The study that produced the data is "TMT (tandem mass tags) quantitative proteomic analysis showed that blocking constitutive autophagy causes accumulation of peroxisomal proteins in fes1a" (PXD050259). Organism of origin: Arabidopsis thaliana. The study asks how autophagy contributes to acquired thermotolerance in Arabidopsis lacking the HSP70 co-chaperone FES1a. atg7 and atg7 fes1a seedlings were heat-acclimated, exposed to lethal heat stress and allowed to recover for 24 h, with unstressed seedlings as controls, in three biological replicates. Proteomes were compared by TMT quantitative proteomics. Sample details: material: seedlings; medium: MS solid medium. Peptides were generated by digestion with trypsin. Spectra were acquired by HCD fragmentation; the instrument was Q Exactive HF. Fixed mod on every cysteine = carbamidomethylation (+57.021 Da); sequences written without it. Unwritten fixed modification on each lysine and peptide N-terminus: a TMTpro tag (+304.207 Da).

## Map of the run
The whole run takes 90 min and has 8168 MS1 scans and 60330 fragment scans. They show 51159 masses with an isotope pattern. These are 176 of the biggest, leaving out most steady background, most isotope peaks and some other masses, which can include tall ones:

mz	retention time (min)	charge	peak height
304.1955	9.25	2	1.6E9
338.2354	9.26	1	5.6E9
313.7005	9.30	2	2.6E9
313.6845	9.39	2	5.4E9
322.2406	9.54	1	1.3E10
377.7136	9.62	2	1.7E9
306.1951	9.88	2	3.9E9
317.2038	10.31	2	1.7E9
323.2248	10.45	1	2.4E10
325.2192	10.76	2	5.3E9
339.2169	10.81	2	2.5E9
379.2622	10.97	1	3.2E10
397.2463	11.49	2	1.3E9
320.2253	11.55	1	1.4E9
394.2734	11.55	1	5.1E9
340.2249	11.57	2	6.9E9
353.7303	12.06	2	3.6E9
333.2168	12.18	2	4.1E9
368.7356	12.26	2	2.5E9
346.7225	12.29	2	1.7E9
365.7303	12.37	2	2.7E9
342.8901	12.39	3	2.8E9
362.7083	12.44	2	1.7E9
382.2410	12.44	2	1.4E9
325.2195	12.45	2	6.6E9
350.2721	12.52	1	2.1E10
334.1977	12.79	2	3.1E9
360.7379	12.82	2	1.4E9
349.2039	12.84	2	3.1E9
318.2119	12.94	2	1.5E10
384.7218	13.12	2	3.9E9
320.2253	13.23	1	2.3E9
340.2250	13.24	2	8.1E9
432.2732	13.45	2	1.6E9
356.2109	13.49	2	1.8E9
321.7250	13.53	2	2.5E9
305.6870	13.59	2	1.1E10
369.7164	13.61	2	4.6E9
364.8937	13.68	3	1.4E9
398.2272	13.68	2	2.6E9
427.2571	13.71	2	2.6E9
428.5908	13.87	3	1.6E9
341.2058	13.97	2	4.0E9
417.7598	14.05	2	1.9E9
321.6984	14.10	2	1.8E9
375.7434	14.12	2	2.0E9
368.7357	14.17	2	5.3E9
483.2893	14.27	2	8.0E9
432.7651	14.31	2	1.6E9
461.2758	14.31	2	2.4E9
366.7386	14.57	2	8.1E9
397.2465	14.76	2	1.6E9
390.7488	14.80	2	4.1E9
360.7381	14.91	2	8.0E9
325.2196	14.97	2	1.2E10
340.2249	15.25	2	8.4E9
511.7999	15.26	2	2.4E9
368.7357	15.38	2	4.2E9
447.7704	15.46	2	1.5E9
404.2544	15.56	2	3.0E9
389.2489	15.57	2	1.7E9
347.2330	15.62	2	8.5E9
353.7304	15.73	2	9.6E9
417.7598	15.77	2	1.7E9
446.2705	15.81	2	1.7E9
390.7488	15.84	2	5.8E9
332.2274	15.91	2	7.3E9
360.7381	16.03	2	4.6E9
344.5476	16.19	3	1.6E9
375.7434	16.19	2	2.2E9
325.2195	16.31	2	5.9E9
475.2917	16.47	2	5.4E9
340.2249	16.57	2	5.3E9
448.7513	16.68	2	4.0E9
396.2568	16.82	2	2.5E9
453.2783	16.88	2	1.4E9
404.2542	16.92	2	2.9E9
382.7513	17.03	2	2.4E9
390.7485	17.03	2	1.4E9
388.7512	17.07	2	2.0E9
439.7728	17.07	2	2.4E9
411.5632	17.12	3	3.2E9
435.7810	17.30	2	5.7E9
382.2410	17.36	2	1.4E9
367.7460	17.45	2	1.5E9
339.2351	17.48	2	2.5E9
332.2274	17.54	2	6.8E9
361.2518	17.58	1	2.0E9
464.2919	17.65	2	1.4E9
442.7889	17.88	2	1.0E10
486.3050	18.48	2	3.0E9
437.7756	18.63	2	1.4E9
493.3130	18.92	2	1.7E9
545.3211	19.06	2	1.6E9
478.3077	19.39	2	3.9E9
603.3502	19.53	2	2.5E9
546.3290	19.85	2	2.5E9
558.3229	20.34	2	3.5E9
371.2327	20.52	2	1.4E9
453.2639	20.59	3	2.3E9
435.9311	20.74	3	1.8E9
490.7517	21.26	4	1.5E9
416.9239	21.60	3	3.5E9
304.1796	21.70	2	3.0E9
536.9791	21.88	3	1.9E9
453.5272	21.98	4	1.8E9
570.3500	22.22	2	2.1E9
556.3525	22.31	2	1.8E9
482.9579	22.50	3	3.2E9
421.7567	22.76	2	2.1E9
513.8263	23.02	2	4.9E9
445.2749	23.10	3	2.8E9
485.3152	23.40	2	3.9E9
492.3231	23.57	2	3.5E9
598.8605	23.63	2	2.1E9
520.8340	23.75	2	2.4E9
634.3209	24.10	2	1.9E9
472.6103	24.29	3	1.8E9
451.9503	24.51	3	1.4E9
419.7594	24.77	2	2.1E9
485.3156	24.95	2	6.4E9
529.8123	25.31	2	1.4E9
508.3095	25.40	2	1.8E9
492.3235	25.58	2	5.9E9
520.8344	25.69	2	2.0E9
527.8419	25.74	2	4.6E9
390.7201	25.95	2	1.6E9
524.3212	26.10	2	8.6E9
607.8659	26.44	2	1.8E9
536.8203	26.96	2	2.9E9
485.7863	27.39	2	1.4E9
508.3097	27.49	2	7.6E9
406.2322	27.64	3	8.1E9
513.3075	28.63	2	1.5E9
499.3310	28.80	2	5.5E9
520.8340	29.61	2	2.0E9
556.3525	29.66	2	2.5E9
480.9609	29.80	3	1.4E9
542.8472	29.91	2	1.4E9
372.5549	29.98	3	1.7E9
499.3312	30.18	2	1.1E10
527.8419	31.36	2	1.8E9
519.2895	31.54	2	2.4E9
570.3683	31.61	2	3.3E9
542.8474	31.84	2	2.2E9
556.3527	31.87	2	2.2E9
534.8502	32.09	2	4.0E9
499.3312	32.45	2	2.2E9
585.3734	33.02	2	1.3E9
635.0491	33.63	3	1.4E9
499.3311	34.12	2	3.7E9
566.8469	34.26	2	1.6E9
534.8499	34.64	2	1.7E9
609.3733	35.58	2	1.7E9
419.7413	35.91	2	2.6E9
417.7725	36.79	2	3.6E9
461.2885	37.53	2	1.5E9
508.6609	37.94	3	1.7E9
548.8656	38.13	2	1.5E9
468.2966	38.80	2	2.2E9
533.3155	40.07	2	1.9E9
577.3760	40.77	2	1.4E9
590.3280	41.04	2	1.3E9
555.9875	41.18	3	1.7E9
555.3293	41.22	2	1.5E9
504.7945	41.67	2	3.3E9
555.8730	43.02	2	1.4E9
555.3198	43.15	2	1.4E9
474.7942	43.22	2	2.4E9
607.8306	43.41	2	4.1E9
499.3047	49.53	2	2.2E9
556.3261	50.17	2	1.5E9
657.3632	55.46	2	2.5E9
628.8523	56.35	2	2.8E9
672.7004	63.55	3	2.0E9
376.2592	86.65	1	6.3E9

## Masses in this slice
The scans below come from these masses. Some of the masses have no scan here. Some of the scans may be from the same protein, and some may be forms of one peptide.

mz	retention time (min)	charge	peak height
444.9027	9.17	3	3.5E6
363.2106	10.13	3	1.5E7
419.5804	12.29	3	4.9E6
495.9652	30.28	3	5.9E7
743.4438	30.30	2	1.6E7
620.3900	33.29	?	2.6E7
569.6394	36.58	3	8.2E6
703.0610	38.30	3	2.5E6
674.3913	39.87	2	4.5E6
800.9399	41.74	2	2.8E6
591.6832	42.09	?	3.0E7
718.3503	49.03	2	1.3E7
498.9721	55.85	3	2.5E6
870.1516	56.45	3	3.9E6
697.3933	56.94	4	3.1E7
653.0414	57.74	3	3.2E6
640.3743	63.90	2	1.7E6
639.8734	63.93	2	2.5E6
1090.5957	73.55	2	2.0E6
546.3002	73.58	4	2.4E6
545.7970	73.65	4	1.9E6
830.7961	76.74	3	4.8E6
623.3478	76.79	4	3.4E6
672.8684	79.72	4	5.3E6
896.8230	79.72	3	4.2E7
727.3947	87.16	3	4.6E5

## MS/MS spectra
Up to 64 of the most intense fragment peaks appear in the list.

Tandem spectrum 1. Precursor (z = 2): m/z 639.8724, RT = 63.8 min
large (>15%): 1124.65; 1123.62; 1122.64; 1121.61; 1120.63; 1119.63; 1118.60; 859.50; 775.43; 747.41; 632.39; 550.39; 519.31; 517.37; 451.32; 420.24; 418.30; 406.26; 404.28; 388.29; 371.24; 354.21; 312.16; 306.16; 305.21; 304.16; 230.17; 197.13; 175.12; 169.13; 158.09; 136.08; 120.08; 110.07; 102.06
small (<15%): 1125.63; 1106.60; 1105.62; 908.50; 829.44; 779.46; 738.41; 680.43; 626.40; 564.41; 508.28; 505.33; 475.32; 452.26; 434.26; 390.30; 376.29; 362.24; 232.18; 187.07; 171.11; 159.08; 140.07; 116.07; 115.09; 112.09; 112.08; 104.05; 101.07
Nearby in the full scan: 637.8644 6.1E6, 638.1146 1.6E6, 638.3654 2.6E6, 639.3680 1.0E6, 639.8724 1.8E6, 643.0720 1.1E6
Ion assignments: imm. E = 102.06; imm. R-NH3 = 112.09; imm. F = 120.08; y1-NH3 = 158.09; y1 = 175.12; whole tag = 305.21; y3-NH3 = 354.21; y3 = 371.24; b1 = 420.24; b2 = 519.31; b3 = 632.39; b4 = 779.46; y7 = 859.50; b5 = 908.50
ID: DVLFEPVR
Probability: 0.99
Other candidates: none
Protein: Protein SUPPRESSOR OF K(+) TRANSPORT GROWTH DEFECT 1 (SKD1, Q9ZNT0)

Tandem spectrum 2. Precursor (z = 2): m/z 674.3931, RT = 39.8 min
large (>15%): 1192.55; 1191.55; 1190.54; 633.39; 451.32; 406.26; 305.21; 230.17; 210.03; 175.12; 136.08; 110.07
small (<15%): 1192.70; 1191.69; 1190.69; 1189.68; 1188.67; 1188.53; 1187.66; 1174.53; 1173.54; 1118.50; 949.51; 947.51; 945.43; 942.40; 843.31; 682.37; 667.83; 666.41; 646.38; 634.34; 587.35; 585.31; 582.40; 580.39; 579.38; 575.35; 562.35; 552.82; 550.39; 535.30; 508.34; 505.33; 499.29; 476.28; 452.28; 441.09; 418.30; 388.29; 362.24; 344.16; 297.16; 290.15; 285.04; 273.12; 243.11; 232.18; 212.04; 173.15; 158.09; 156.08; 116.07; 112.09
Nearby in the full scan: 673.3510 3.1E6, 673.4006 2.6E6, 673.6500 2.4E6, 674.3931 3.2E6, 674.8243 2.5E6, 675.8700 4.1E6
Ion assignments: whole tag = 305.21; b1 = 406.26; y1 = 451.32; y2 = 508.34; b2 = 535.30; y3-NH3 = 562.35; y3 = 579.38; y4 = 666.41; b3 = 682.37
ID: TEFSAGK
Probability: 0.90
Other candidates: none
Protein: NADPH-dependent alkenal/one oxidoreductase, chloroplastic (AOR, Q9ZUC1)

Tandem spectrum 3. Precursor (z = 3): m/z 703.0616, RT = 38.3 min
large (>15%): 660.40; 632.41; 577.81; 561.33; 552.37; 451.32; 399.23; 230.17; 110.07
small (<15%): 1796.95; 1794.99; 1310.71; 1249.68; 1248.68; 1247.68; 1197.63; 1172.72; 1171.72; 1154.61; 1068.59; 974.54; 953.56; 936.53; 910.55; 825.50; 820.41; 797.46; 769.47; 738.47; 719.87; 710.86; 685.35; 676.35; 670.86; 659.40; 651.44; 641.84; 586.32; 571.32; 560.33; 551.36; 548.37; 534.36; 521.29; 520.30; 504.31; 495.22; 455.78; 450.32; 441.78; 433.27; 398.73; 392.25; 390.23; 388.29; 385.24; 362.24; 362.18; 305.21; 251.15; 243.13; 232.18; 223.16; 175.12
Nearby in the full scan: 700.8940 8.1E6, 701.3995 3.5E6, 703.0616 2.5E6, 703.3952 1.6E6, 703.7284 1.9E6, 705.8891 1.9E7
Ion assignments: imm. H = 110.07; int(HI-CO) = 223.16; int(IE) = 243.13; int(HI) = 251.15; whole tag = 305.21; b1 = 362.24; b6-H2O++ = 390.23; b6++ = 399.23; b2 = 433.27; y1 = 451.32; b7++ = 455.78; int(HIED) = 495.22; b3 = 504.31; b8++ = 520.30; y2-H2O = 534.36; y2 = 552.37; b4 = 561.33; b9++ = 577.81; a5 = 632.41; b10++ = 641.84; y3 = 651.44; b5 = 660.40; b11-H2O++ = 676.35; b11++ = 685.35; b12-H2O++ = 719.87; y4 = 738.47; a6 = 769.47; b6 = 797.46; b14-NH3++ = 820.41; y5 = 825.50; b7 = 910.55; y6-NH3 = 936.53; y6 = 953.56; y7 = 1068.59; b9 = 1154.61; y8 = 1197.63; y9 = 1310.71
ID: GAAGVHIEDQSSVTK
Probability: 0.99
Other candidates: none
Protein: Isocitrate lyase (ICL, P28297)

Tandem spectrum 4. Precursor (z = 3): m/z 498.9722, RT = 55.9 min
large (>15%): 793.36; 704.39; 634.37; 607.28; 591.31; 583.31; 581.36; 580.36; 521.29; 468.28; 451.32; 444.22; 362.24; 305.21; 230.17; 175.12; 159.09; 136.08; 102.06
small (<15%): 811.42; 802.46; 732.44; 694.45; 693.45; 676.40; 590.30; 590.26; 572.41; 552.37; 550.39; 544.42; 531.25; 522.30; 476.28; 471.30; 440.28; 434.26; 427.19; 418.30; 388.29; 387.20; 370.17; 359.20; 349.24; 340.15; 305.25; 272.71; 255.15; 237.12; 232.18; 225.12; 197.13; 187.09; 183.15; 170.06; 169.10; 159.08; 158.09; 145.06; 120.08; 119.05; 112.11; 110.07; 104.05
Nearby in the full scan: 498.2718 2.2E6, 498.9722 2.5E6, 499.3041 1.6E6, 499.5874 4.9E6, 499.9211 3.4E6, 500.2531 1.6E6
Ion assignments: imm. E = 102.06; whole tag = 305.21; y1 = 451.32; b2 = 521.29; y2 = 580.36; b3 = 634.37; y3 = 693.45; b5 = 802.46
ID: TDLPAIEK
Probability: 0.40
Other candidates: ESIAPEIK (0.30); other (0.30)
Protein: Autophagy-related protein 8i (ATG8I, Q9LRP7), if the peptide is right

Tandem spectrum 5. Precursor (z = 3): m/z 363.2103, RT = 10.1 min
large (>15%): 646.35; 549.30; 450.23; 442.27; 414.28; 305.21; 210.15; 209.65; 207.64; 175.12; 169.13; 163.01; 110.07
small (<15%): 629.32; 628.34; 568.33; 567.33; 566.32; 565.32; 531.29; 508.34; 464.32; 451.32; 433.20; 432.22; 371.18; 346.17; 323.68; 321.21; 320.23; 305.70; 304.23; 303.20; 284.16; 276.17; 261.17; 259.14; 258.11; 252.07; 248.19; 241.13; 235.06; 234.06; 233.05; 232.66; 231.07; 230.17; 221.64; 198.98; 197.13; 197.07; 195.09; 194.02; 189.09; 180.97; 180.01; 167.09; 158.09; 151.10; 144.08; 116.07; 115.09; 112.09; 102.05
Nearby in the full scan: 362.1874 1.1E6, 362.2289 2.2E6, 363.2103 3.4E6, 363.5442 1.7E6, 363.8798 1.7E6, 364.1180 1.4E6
Ion assignments: imm. H = 110.07; imm. R-NH3 = 112.09; y1-NH3 = 158.09; int(PV-CO) = 169.13; y1 = 175.12; int(ST) = 189.09; int(PV) = 197.13; b1++ = 221.64; y2-NH3 = 259.14; y2 = 276.17; int(PVS) = 284.16; whole tag = 305.21; y6++ = 323.68; y3-NH3 = 346.17; a1 = 414.28; y4-H2O = 432.22; y4-NH3 = 433.20; b1 = 442.27; y4 = 450.23; y5-H2O = 531.29; y5 = 549.30; y6-H2O = 628.34; y6-NH3 = 629.32; y6 = 646.35
ID: HPVSSTR
Probability: 0.99
Other candidates: none
Protein: Uncharacterized protein T21H19_130 (T21H19_130, Q9LF07)

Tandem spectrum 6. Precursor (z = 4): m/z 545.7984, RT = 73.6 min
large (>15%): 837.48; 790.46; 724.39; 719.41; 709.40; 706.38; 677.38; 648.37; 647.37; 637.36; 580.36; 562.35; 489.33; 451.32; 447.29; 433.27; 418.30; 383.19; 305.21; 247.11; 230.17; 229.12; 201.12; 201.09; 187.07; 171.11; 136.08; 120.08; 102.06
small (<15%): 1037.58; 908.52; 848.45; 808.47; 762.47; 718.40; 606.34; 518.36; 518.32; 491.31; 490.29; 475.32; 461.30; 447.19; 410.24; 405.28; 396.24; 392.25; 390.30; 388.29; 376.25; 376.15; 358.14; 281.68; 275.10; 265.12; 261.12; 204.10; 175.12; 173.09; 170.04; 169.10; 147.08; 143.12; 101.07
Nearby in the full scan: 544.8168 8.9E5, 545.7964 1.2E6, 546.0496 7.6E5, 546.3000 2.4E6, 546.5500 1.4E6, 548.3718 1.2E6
Ion assignments: imm. Q = 101.07; imm. E = 102.06; imm. F = 120.08; imm. Y = 136.08; int(AV-CO) = 143.12; int(AV) = 171.11; int(TA) = 173.09; int(AE) = 201.09; int(SL) = 201.12; int(VE) = 229.12; int(YT-H2O) = 247.11; int(YT) = 265.12; y2-H2O++ = 281.68; whole tag = 305.21; a1 = 405.28; b1 = 433.27; y1 = 451.32; y2-H2O = 562.35; y2 = 580.36; b3 = 637.36; b4-H2O = 706.38; y3 = 709.40; b4 = 724.39; y4-H2O = 790.46; y4 = 808.47; b5 = 837.48; b6 = 908.52
ID: QFGSLAEYTAVEEK
Probability: 0.99
Other candidates: none
Protein: NADPH-dependent alkenal/one oxidoreductase, chloroplastic (AOR, Q9ZUC1)

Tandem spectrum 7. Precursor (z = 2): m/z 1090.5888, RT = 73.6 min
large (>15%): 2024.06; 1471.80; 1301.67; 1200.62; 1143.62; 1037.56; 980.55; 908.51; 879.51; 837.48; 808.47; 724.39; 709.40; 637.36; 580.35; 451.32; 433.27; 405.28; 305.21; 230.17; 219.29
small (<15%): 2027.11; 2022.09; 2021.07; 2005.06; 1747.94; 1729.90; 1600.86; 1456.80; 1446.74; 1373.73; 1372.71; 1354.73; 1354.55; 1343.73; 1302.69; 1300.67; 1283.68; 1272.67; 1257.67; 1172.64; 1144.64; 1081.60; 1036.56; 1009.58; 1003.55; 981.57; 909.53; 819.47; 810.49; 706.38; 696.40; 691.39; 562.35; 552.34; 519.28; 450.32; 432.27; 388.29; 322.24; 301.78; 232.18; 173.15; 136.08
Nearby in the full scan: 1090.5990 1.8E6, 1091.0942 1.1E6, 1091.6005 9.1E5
Same neutral mass as scan 6, at another charge and at about the same time. Recurring here: scan 6's b1, b3, b4, b5, b6, y1, y3 and y4.
Ion assignments: imm. Y = 136.08; whole tag = 305.21; a1 = 405.28; b1 = 433.27; y1 = 451.32; a2 = 552.34; y2-H2O = 562.35; b3 = 637.36; y3-H2O = 691.39; a4 = 696.40; b4-H2O = 706.38; y3 = 709.40; b4 = 724.39; y4 = 808.47; b5-H2O = 819.47; b5 = 837.48; y5 = 879.51; b6 = 908.51; y6 = 980.55; b7 = 1037.56; y7 = 1143.62; b8 = 1200.62; y8 = 1272.67; b9 = 1301.67; b10 = 1372.71; y13-H2O = 1729.90
ID: QFGSLAEYTAVEEK
Probability: 0.99
Other candidates: none
Protein: NADPH-dependent alkenal/one oxidoreductase, chloroplastic (AOR, Q9ZUC1)

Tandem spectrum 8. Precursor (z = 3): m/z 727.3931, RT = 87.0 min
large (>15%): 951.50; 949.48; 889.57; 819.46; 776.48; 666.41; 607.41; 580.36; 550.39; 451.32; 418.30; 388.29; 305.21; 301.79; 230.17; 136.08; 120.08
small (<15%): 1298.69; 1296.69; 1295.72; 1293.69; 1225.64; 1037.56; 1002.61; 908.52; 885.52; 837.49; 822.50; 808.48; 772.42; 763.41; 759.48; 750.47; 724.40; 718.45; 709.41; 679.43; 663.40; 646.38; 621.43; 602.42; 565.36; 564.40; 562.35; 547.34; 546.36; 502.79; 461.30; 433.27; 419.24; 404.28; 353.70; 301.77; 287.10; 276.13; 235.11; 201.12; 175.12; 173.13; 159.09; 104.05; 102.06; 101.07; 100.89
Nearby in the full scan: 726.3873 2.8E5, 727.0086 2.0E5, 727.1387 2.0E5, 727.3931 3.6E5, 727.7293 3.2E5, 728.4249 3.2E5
Same neutral mass as scan 7, at another charge, but 13 min later. Recurring here: that scan's b1, b4, b5, b6, b7, y1, y3 and y4.
Ion assignments: imm. Q = 101.07; imm. E = 102.06; imm. F = 120.08; imm. Y = 136.08; whole tag = 305.21; b1 = 433.27; y1 = 451.32; y2-H2O = 562.35; y2 = 580.36; y3 = 709.41; b4 = 724.40; y11-H2O++ = 763.41; y11++ = 772.42; y4 = 808.48; b5-H2O = 819.46; b5 = 837.49; b6 = 908.52; b7 = 1037.56
ID: QFGSLAEYTAVEEK
Probability: 0.99
Other candidates: none
Protein: NADPH-dependent alkenal/one oxidoreductase, chloroplastic (AOR, Q9ZUC1)

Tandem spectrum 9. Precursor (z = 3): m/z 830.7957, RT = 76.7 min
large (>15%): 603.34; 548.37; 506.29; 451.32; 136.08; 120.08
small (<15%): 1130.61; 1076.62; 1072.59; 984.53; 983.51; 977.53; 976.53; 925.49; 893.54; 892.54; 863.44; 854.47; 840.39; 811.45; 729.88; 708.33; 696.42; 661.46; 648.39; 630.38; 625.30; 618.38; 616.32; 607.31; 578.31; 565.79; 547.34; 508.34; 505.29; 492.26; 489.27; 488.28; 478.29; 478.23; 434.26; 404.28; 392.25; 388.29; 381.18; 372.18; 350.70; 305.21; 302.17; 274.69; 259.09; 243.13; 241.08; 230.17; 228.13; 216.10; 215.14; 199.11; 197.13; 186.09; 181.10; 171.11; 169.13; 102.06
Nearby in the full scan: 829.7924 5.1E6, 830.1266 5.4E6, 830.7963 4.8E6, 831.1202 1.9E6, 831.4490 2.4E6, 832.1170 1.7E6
Ion assignments: imm. E = 102.06; imm. F = 120.08; int(LE-CO) = 215.14; int(TN) = 216.10; int(NL) = 228.13; int(EE-H2O) = 241.08; int(LE) = 243.13; int(EE) = 259.09; y2++ = 274.69; whole tag = 305.21; int(LEE) = 372.18; int(PPGE) = 381.18; b1 = 392.25; y1 = 451.32; int(PPPGE) = 478.23; a2 = 478.29; b2-H2O = 488.28; b2-NH3 = 489.27; b2 = 506.29; y2 = 548.37; b3 = 603.34; int(PPPGEF) = 625.30; y8++ = 630.38; y3 = 661.46; b6 = 854.47; b7 = 983.51; y15-NH3++ = 984.53
ID: SNPPPGEFTNLEEILPK
Probability: 0.99
Other candidates: none
Protein: UDP-glycosyltransferase 71B1 (UGT71B1, Q9LSY9)

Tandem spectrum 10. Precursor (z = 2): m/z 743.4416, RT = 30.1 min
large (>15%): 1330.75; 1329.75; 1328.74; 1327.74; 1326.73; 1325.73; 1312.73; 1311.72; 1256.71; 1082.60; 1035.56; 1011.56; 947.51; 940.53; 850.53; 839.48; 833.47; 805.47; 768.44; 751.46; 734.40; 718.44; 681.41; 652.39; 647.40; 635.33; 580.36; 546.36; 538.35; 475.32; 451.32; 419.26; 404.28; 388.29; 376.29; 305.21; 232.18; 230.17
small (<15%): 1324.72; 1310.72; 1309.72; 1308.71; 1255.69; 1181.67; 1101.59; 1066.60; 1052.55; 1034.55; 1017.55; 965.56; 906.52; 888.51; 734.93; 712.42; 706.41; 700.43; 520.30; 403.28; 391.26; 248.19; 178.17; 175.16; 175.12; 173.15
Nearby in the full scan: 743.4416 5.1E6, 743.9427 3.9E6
Ion assignments: whole tag = 305.21; a1 = 376.29; b1 = 404.28; y1 = 451.32; b2 = 475.32; b3 = 546.36; y2 = 580.36; b4 = 647.40; y3 = 681.41; b5-H2O = 700.43; b5 = 718.44; precursor-NH3++ = 734.93; y4 = 768.44; b6 = 805.47; y5 = 839.48; b7-H2O = 888.51; b7 = 906.52; y6 = 940.53; y7 = 1011.56; b8-H2O = 1017.55; b8 = 1035.56; y8 = 1082.60
ID: VAATASTEK
Probability: 0.99
Other candidates: none
Protein: NADPH-dependent alkenal/one oxidoreductase, chloroplastic (AOR, Q9ZUC1)

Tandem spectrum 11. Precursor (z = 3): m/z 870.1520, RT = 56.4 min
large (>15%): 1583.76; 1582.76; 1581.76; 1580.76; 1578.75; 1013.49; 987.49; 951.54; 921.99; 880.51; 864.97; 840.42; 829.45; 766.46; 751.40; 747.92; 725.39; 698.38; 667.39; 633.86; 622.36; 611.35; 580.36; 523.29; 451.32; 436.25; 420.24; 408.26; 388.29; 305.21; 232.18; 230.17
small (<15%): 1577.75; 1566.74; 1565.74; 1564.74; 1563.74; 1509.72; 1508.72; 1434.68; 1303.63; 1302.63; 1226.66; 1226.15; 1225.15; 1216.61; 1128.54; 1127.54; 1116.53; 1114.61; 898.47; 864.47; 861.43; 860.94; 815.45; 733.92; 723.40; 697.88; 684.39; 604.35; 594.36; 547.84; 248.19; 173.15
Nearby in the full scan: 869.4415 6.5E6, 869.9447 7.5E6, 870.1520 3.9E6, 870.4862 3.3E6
Ion assignments: whole tag = 305.21; b1 = 420.24; y1 = 451.32; b4++ = 547.84; y2 = 580.36; b6++ = 633.86; y3 = 667.39; b7++ = 698.38; b8++ = 747.92; y4 = 766.46; b9++ = 829.45; precursor-NH3+++ = 864.47; b10++ = 864.97; y5 = 880.51; b11++ = 921.99; y6 = 951.54; y7 = 1114.61
ID: DLKEGDEVYANVSEK
Probability: 0.99
Other candidates: none
Protein: NADPH-dependent alkenal/one oxidoreductase, chloroplastic (AOR, Q9ZUC1)
Likely interfering peptide: MSVEFDNCK, charge 2, m/z 869.45; its peaks: b2 = 523.29; y2 = 611.35; b3 = 622.36; y3 = 725.39; b4 = 751.40; y4 = 840.42; b5 = 898.47; y5 = 987.49; b6 = 1013.49; y6 = 1116.53; b7 = 1127.54; y8 = 1302.63

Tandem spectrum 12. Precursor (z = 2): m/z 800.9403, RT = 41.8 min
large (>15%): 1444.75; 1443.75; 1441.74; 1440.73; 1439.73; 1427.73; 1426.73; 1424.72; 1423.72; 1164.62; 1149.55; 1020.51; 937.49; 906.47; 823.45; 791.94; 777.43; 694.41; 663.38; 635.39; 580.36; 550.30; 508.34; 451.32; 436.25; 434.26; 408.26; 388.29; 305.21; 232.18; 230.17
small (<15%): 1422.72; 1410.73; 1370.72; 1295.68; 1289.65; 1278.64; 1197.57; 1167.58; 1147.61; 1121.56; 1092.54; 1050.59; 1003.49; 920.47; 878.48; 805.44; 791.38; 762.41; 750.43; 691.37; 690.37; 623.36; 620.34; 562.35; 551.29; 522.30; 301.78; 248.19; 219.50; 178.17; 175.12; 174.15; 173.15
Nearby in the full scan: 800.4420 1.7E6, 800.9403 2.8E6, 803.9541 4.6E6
Ion assignments: whole tag = 305.21; a1 = 408.26; b1 = 436.25; y1 = 451.32; a2 = 522.30; b2 = 550.30; y2-H2O = 562.35; y2 = 580.36; a3 = 635.39; b3 = 663.38; y3 = 694.41; b4 = 777.43; y4-H2O = 805.44; y4 = 823.45; a5 = 878.48; b5 = 906.47; y5-NH3 = 920.47; y5 = 937.49; b6 = 1020.51; a7 = 1121.56; b7 = 1149.55; y7 = 1164.62
ID: MNLNENEK isolated at M+1
Probability: 0.99
Other candidates: none
Protein: Isocitrate lyase (ICL, P28297)

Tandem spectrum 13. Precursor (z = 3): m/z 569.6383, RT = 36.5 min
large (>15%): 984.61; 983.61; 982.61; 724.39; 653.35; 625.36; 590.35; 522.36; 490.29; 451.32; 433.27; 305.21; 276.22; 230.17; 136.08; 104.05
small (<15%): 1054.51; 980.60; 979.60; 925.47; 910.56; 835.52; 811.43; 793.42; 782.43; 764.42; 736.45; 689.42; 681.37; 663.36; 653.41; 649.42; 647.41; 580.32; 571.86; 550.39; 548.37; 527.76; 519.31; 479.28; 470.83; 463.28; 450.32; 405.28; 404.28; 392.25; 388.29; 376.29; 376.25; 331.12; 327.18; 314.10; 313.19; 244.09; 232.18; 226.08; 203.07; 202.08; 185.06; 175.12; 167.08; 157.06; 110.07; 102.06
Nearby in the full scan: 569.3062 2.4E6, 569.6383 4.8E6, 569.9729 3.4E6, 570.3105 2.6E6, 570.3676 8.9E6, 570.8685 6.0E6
Ion assignments: imm. E = 102.06; imm. M = 104.05; imm. Y = 136.08; int(SN) = 202.08; int(NE-H2O) = 226.08; int(NE) = 244.09; whole tag = 305.21; int(SNE) = 331.12; a1 = 405.28; b1 = 433.27; y1 = 451.32; b2 = 490.29; y2 = 522.36; a3 = 625.36; b3 = 653.35; b4 = 724.39; b5-H2O = 793.42; b5 = 811.43; b6 = 925.47; b7 = 1054.51
ID: QGYASNEMAK
Probability: 0.99
Other candidates: none
Protein: Isocitrate lyase (ICL, P28297)

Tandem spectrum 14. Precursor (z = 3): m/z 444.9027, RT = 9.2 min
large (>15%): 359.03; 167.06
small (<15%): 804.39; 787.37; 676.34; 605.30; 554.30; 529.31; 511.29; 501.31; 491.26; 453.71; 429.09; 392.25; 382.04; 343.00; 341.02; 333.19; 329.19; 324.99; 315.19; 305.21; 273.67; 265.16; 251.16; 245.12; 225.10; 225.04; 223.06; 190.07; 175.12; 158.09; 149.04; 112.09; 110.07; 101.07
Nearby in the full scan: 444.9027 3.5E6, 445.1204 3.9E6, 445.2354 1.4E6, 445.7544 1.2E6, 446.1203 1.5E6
Ion assignments: imm. Q = 101.07; imm. H = 110.07; imm. R-NH3 = 112.09; y1-NH3 = 158.09; y1 = 175.12; y2-NH3 = 245.12; b2++ = 265.16; whole tag = 305.21; b3++ = 329.19; y3 = 333.19; b1 = 392.25; y5 = 491.26; a2 = 501.31; b2-H2O = 511.29; b2 = 529.31; y6 = 605.30; y7 = 676.34; y8-NH3 = 787.37; y8 = 804.39
ID: SHQANGTASR
Probability: 0.99
Other candidates: none
Protein: Isocitrate lyase (ICL, P28297)

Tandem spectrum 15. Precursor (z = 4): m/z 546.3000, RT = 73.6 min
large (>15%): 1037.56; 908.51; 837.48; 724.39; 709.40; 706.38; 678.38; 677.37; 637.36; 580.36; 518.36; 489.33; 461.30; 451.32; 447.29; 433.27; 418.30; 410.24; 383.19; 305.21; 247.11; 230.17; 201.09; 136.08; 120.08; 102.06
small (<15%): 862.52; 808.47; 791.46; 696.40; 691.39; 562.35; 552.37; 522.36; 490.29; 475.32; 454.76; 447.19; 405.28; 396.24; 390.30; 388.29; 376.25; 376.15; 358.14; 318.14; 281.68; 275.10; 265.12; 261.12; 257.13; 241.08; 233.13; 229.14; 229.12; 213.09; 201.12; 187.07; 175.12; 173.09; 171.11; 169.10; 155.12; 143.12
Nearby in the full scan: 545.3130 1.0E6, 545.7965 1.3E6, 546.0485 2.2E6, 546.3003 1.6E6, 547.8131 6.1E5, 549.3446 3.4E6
Ion assignments: imm. E = 102.06; imm. F = 120.08; imm. Y = 136.08; int(AV-CO) = 143.12; int(AV) = 171.11; int(TA) = 173.09; int(AE) = 201.09; int(SL) = 201.12; int(VE) = 229.12; int(YT-H2O) = 247.11; int(YT) = 265.12; y2-H2O++ = 281.68; whole tag = 305.21; a1 = 405.28; b1 = 433.27; y1 = 451.32; y2-H2O = 562.35; y2 = 580.36; b3 = 637.36; a4 = 696.40; b4-H2O = 706.38; y3 = 709.40; b4 = 724.39; y4 = 808.47; b5 = 837.48; b6 = 908.51; b7 = 1037.56
ID: QFGSLAEYTAVEEK isolated at M+2
Probability: 0.99
Other candidates: none
Protein: NADPH-dependent alkenal/one oxidoreductase, chloroplastic (AOR, Q9ZUC1)

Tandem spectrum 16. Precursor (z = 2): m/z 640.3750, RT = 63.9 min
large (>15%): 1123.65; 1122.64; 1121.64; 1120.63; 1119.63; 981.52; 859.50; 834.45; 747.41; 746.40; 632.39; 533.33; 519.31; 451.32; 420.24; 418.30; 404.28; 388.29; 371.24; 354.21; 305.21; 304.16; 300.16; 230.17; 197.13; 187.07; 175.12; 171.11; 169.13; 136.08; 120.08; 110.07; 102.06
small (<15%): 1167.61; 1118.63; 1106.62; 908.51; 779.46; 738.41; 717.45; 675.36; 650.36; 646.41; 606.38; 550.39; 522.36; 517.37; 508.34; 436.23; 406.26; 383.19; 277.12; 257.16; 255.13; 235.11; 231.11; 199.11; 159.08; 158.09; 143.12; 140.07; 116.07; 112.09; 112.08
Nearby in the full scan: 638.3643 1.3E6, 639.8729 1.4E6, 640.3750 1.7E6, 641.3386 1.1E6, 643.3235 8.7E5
Ion assignments: imm. E = 102.06; imm. R-NH3 = 112.09; imm. F = 120.08; y1-NH3 = 158.09; y1 = 175.12; y2-NH3 = 257.16; whole tag = 305.21; y3-NH3 = 354.21; y3 = 371.24; b1 = 420.24; b2 = 519.31; b3 = 632.39; b4 = 779.46; y7 = 859.50; b5 = 908.51
ID: DVLFEPVR isolated at M+1
Probability: 0.98
Other candidates: none
Protein: Protein SUPPRESSOR OF K(+) TRANSPORT GROWTH DEFECT 1 (SKD1, Q9ZNT0)

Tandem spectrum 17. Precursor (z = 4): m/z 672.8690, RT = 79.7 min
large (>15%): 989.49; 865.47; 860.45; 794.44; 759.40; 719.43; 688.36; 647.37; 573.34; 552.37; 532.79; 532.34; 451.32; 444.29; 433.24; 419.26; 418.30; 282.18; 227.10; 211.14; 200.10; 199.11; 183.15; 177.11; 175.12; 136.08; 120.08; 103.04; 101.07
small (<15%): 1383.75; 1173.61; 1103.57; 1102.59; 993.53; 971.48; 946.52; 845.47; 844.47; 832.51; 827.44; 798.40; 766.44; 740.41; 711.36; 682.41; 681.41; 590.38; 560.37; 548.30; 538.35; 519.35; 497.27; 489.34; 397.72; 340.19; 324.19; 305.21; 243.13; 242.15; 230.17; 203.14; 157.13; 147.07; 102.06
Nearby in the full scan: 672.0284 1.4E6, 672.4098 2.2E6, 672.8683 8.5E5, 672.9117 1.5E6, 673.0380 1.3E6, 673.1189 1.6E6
Ion assignments: imm. Q = 101.07; imm. E = 102.06; imm. F = 120.08; y1 = 175.12; int(LP-CO) = 183.15; int(AQ) = 200.10; int(LP) = 211.14; int(AGL) = 242.15; int(IE) = 243.13; int(PLA) = 282.18; whole tag = 305.21; b1 = 419.26; y4 = 444.29; b2 = 532.34; y5 = 573.34; b3 = 647.37; y6 = 688.36; y14-NH3++ = 740.41; y7 = 759.40; a4 = 766.44; b4 = 794.44; y8 = 860.45; b5 = 865.47; y9-H2O = 971.48; y9 = 989.49; b6 = 993.53; y11 = 1173.61; y13 = 1383.75
ID: NIDFAQAAGLPLAIETADEGLVR
Probability: 0.99
Other candidates: none
Protein: NADPH-dependent alkenal/one oxidoreductase, chloroplastic (AOR, Q9ZUC1)
Likely interfering peptide: ITAELQAASSSDSK, charge 3, m/z 672.71; its peaks: y1 = 451.32; b2 = 519.35; y2 = 538.35; b3 = 590.38; b4 = 719.43; y5 = 827.44; b5 = 832.51

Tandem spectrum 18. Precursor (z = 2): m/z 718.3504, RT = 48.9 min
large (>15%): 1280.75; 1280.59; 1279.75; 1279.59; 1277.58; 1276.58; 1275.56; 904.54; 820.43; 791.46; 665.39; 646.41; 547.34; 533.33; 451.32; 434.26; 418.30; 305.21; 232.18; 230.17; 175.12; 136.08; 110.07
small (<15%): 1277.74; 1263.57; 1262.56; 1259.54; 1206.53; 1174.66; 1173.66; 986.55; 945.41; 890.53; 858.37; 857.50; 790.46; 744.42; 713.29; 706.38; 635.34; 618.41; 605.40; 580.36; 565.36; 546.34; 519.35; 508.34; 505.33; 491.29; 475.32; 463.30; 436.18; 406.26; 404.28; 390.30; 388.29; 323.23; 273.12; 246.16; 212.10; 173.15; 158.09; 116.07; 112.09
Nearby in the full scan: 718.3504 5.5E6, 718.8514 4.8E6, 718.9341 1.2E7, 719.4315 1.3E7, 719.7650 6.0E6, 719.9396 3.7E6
Ion assignments: imm. R-NH3 = 112.09; imm. Y = 136.08; y1-NH3 = 158.09; y1 = 175.12; y2-NH3 = 273.12; whole tag = 305.21; y3-NH3 = 436.18; a1 = 463.30; b1 = 491.29; b3 = 635.34; b4 = 706.38; y5-NH3 = 713.29; b5 = 820.43; y7 = 858.37; y8 = 945.41
ID: WSGANYYDR
Probability: 0.99
Other candidates: none
Protein: Isocitrate lyase (ICL, P28297)

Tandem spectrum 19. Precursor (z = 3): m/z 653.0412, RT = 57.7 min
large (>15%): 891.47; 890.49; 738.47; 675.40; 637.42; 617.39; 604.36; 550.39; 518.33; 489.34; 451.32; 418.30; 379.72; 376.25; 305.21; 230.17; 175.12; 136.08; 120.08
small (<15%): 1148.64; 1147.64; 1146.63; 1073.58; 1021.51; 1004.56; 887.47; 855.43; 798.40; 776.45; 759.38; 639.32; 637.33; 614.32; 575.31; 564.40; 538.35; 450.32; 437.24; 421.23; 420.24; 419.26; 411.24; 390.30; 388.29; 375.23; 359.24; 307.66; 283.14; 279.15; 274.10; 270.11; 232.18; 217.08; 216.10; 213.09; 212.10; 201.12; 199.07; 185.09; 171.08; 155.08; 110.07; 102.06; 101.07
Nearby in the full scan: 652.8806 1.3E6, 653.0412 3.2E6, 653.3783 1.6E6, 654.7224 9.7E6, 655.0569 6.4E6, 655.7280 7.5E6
Ion assignments: imm. Q = 101.07; int(TD-H2O) = 199.07; int(LS) = 201.12; int(SQ) = 216.10; int(TD) = 217.08; whole tag = 305.21; b1 = 376.25; y1 = 451.32; b2 = 489.34; y2 = 550.39; b3 = 604.36; y3 = 637.42; b4 = 675.40; y4 = 738.47; b5 = 776.45; b6 = 891.47; b7 = 1004.56; b8-H2O = 1073.58
ID: ALDATDLSQTSVK
Probability: 0.99
Other candidates: none
Protein: Uncharacterized protein T21H19_130 (T21H19_130, Q9LF07)

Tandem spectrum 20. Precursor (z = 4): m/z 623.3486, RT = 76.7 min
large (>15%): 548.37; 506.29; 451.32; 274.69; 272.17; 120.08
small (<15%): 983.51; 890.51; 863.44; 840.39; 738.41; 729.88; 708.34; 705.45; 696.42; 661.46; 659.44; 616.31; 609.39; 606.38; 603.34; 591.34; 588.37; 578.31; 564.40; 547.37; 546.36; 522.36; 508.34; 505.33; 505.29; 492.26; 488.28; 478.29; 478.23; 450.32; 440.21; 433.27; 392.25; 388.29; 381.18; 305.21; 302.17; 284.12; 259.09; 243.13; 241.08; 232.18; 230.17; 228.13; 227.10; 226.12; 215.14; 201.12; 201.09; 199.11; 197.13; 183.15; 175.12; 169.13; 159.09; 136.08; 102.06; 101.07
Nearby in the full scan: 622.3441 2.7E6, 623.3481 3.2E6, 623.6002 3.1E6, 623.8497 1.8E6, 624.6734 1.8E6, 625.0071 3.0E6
The same neutral mass as scan 9, at another charge and at about the same time. The peaks in common include scan 9's b1, b2, b3, b7, y1, y2, y2++ and y3.
Ion assignments: imm. E = 102.06; imm. F = 120.08; int(LE-CO) = 215.14; int(NL) = 228.13; int(EE-H2O) = 241.08; int(LE) = 243.13; int(EE) = 259.09; y2++ = 274.69; int(PGE) = 284.12; whole tag = 305.21; int(PPGE) = 381.18; b1 = 392.25; y1 = 451.32; int(PPPGE) = 478.23; a2 = 478.29; b2-H2O = 488.28; b2 = 506.29; y2 = 548.37; b3 = 603.34; y3 = 661.46; b7 = 983.51
ID: SNPPPGEFTNLEEILPK
Probability: 0.90
Other candidates: none
Protein: UDP-glycosyltransferase 71B1 (UGT71B1, Q9LSY9)

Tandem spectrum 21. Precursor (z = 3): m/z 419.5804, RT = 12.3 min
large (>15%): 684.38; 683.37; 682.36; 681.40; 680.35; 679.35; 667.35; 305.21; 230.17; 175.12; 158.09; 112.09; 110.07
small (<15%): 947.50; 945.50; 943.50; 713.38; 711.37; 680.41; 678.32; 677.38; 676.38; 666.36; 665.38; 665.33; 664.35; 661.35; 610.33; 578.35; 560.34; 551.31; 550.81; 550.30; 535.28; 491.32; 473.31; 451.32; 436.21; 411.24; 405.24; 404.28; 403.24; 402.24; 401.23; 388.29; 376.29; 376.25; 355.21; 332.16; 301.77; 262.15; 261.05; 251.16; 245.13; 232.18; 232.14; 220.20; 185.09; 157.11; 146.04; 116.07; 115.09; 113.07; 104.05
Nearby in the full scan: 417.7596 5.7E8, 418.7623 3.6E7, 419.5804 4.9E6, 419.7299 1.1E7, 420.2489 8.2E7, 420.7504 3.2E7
Ion assignments: nothing assigned
ID: none found

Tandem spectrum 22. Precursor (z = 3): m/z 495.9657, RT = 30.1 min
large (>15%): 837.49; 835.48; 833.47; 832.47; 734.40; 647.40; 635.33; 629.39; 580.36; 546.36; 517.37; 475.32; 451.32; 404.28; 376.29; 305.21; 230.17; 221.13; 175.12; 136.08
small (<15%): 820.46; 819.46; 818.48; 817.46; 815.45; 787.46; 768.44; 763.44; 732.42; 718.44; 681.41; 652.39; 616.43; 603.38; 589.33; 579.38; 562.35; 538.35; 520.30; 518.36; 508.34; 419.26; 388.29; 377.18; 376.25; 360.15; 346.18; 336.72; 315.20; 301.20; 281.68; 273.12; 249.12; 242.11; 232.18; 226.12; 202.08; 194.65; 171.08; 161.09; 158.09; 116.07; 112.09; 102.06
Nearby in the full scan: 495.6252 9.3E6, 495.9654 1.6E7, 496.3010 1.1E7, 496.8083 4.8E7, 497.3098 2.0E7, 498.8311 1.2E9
The same neutral mass as scan 10, at another charge and at about the same time. The peaks in common include scan 10's b2, b3, b4, b5, y1, y2, y3 and y4.
Ion assignments: imm. E = 102.06; y2-H2O++ = 281.68; whole tag = 305.21; a1 = 376.29; b1 = 404.28; y1 = 451.32; b2 = 475.32; a3 = 518.36; b3 = 546.36; y2-H2O = 562.35; y2 = 580.36; b4-H2O = 629.39; b4 = 647.40; y3 = 681.41; b5 = 718.44; y4 = 768.44; b6-H2O = 787.46
ID: VAATASTEK
Probability: 0.99
Other candidates: none
Protein: NADPH-dependent alkenal/one oxidoreductase, chloroplastic (AOR, Q9ZUC1)

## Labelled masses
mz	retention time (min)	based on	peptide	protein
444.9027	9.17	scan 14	SHQANGTASR	ICL
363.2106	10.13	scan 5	HPVSSTR	Uncharacterized protein T21H19_130 (Q9LF07)
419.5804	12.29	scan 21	unlabelled	-
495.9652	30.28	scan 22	VAATASTEK	AOR
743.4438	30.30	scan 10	VAATASTEK	AOR
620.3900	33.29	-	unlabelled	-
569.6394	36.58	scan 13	QGYASNEMAK	ICL
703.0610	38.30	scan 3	GAAGVHIEDQSSVTK	ICL
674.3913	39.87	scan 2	TEFSAGK	AOR
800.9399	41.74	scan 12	MNLNENEK isolated at M+1	ICL
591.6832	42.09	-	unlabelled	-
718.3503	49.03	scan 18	WSGANYYDR	ICL
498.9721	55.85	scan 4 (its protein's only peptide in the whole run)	TDLPAIEK (only a guess)	ATG8I, if the peptide is right (rests on one peptide)
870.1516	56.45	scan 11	DLKEGDEVYANVSEK	AOR
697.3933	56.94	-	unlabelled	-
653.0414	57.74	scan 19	ALDATDLSQTSVK	Uncharacterized protein T21H19_130 (Q9LF07)
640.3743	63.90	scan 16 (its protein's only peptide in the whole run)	DVLFEPVR isolated at M+1	SKD1 (rests on one peptide)
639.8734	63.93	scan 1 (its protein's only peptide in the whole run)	DVLFEPVR	SKD1 (rests on one peptide)
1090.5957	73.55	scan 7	QFGSLAEYTAVEEK	AOR
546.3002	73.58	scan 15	QFGSLAEYTAVEEK isolated at M+2	AOR
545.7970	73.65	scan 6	QFGSLAEYTAVEEK	AOR
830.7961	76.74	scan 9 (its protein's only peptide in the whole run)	SNPPPGEFTNLEEILPK	UGT71B1 (rests on one peptide)
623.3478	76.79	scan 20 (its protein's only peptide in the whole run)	SNPPPGEFTNLEEILPK	UGT71B1 (rests on one peptide)
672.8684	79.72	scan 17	NIDFAQAAGLPLAIETADEGLVR	AOR
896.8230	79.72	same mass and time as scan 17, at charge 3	NIDFAQAAGLPLAIETADEGLVR	AOR
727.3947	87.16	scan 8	QFGSLAEYTAVEEK	AOR

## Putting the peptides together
- Scans 2, 6, 7, 8, 10, 11, 15, 17 and 22: 5 peptides of NADPH-dependent alkenal/one oxidoreductase, chloroplastic (AOR, Q9ZUC1). These scans cover residues 157-171, 178-191, 199-228 and 256-264 of its 386 residues.
- Scans 3, 12, 13, 14 and 18: 5 peptides of Isocitrate lyase (ICL, P28297). These scans cover residues 55-64, 72-81, 197-211, 328-335 and 519-527 of its 576 residues.
- Scans 5 and 19: 2 peptides of Uncharacterized protein T21H19_130 (T21H19_130, Q9LF07). These scans cover residues 494-500 and 1052-1064 of its 1189 residues.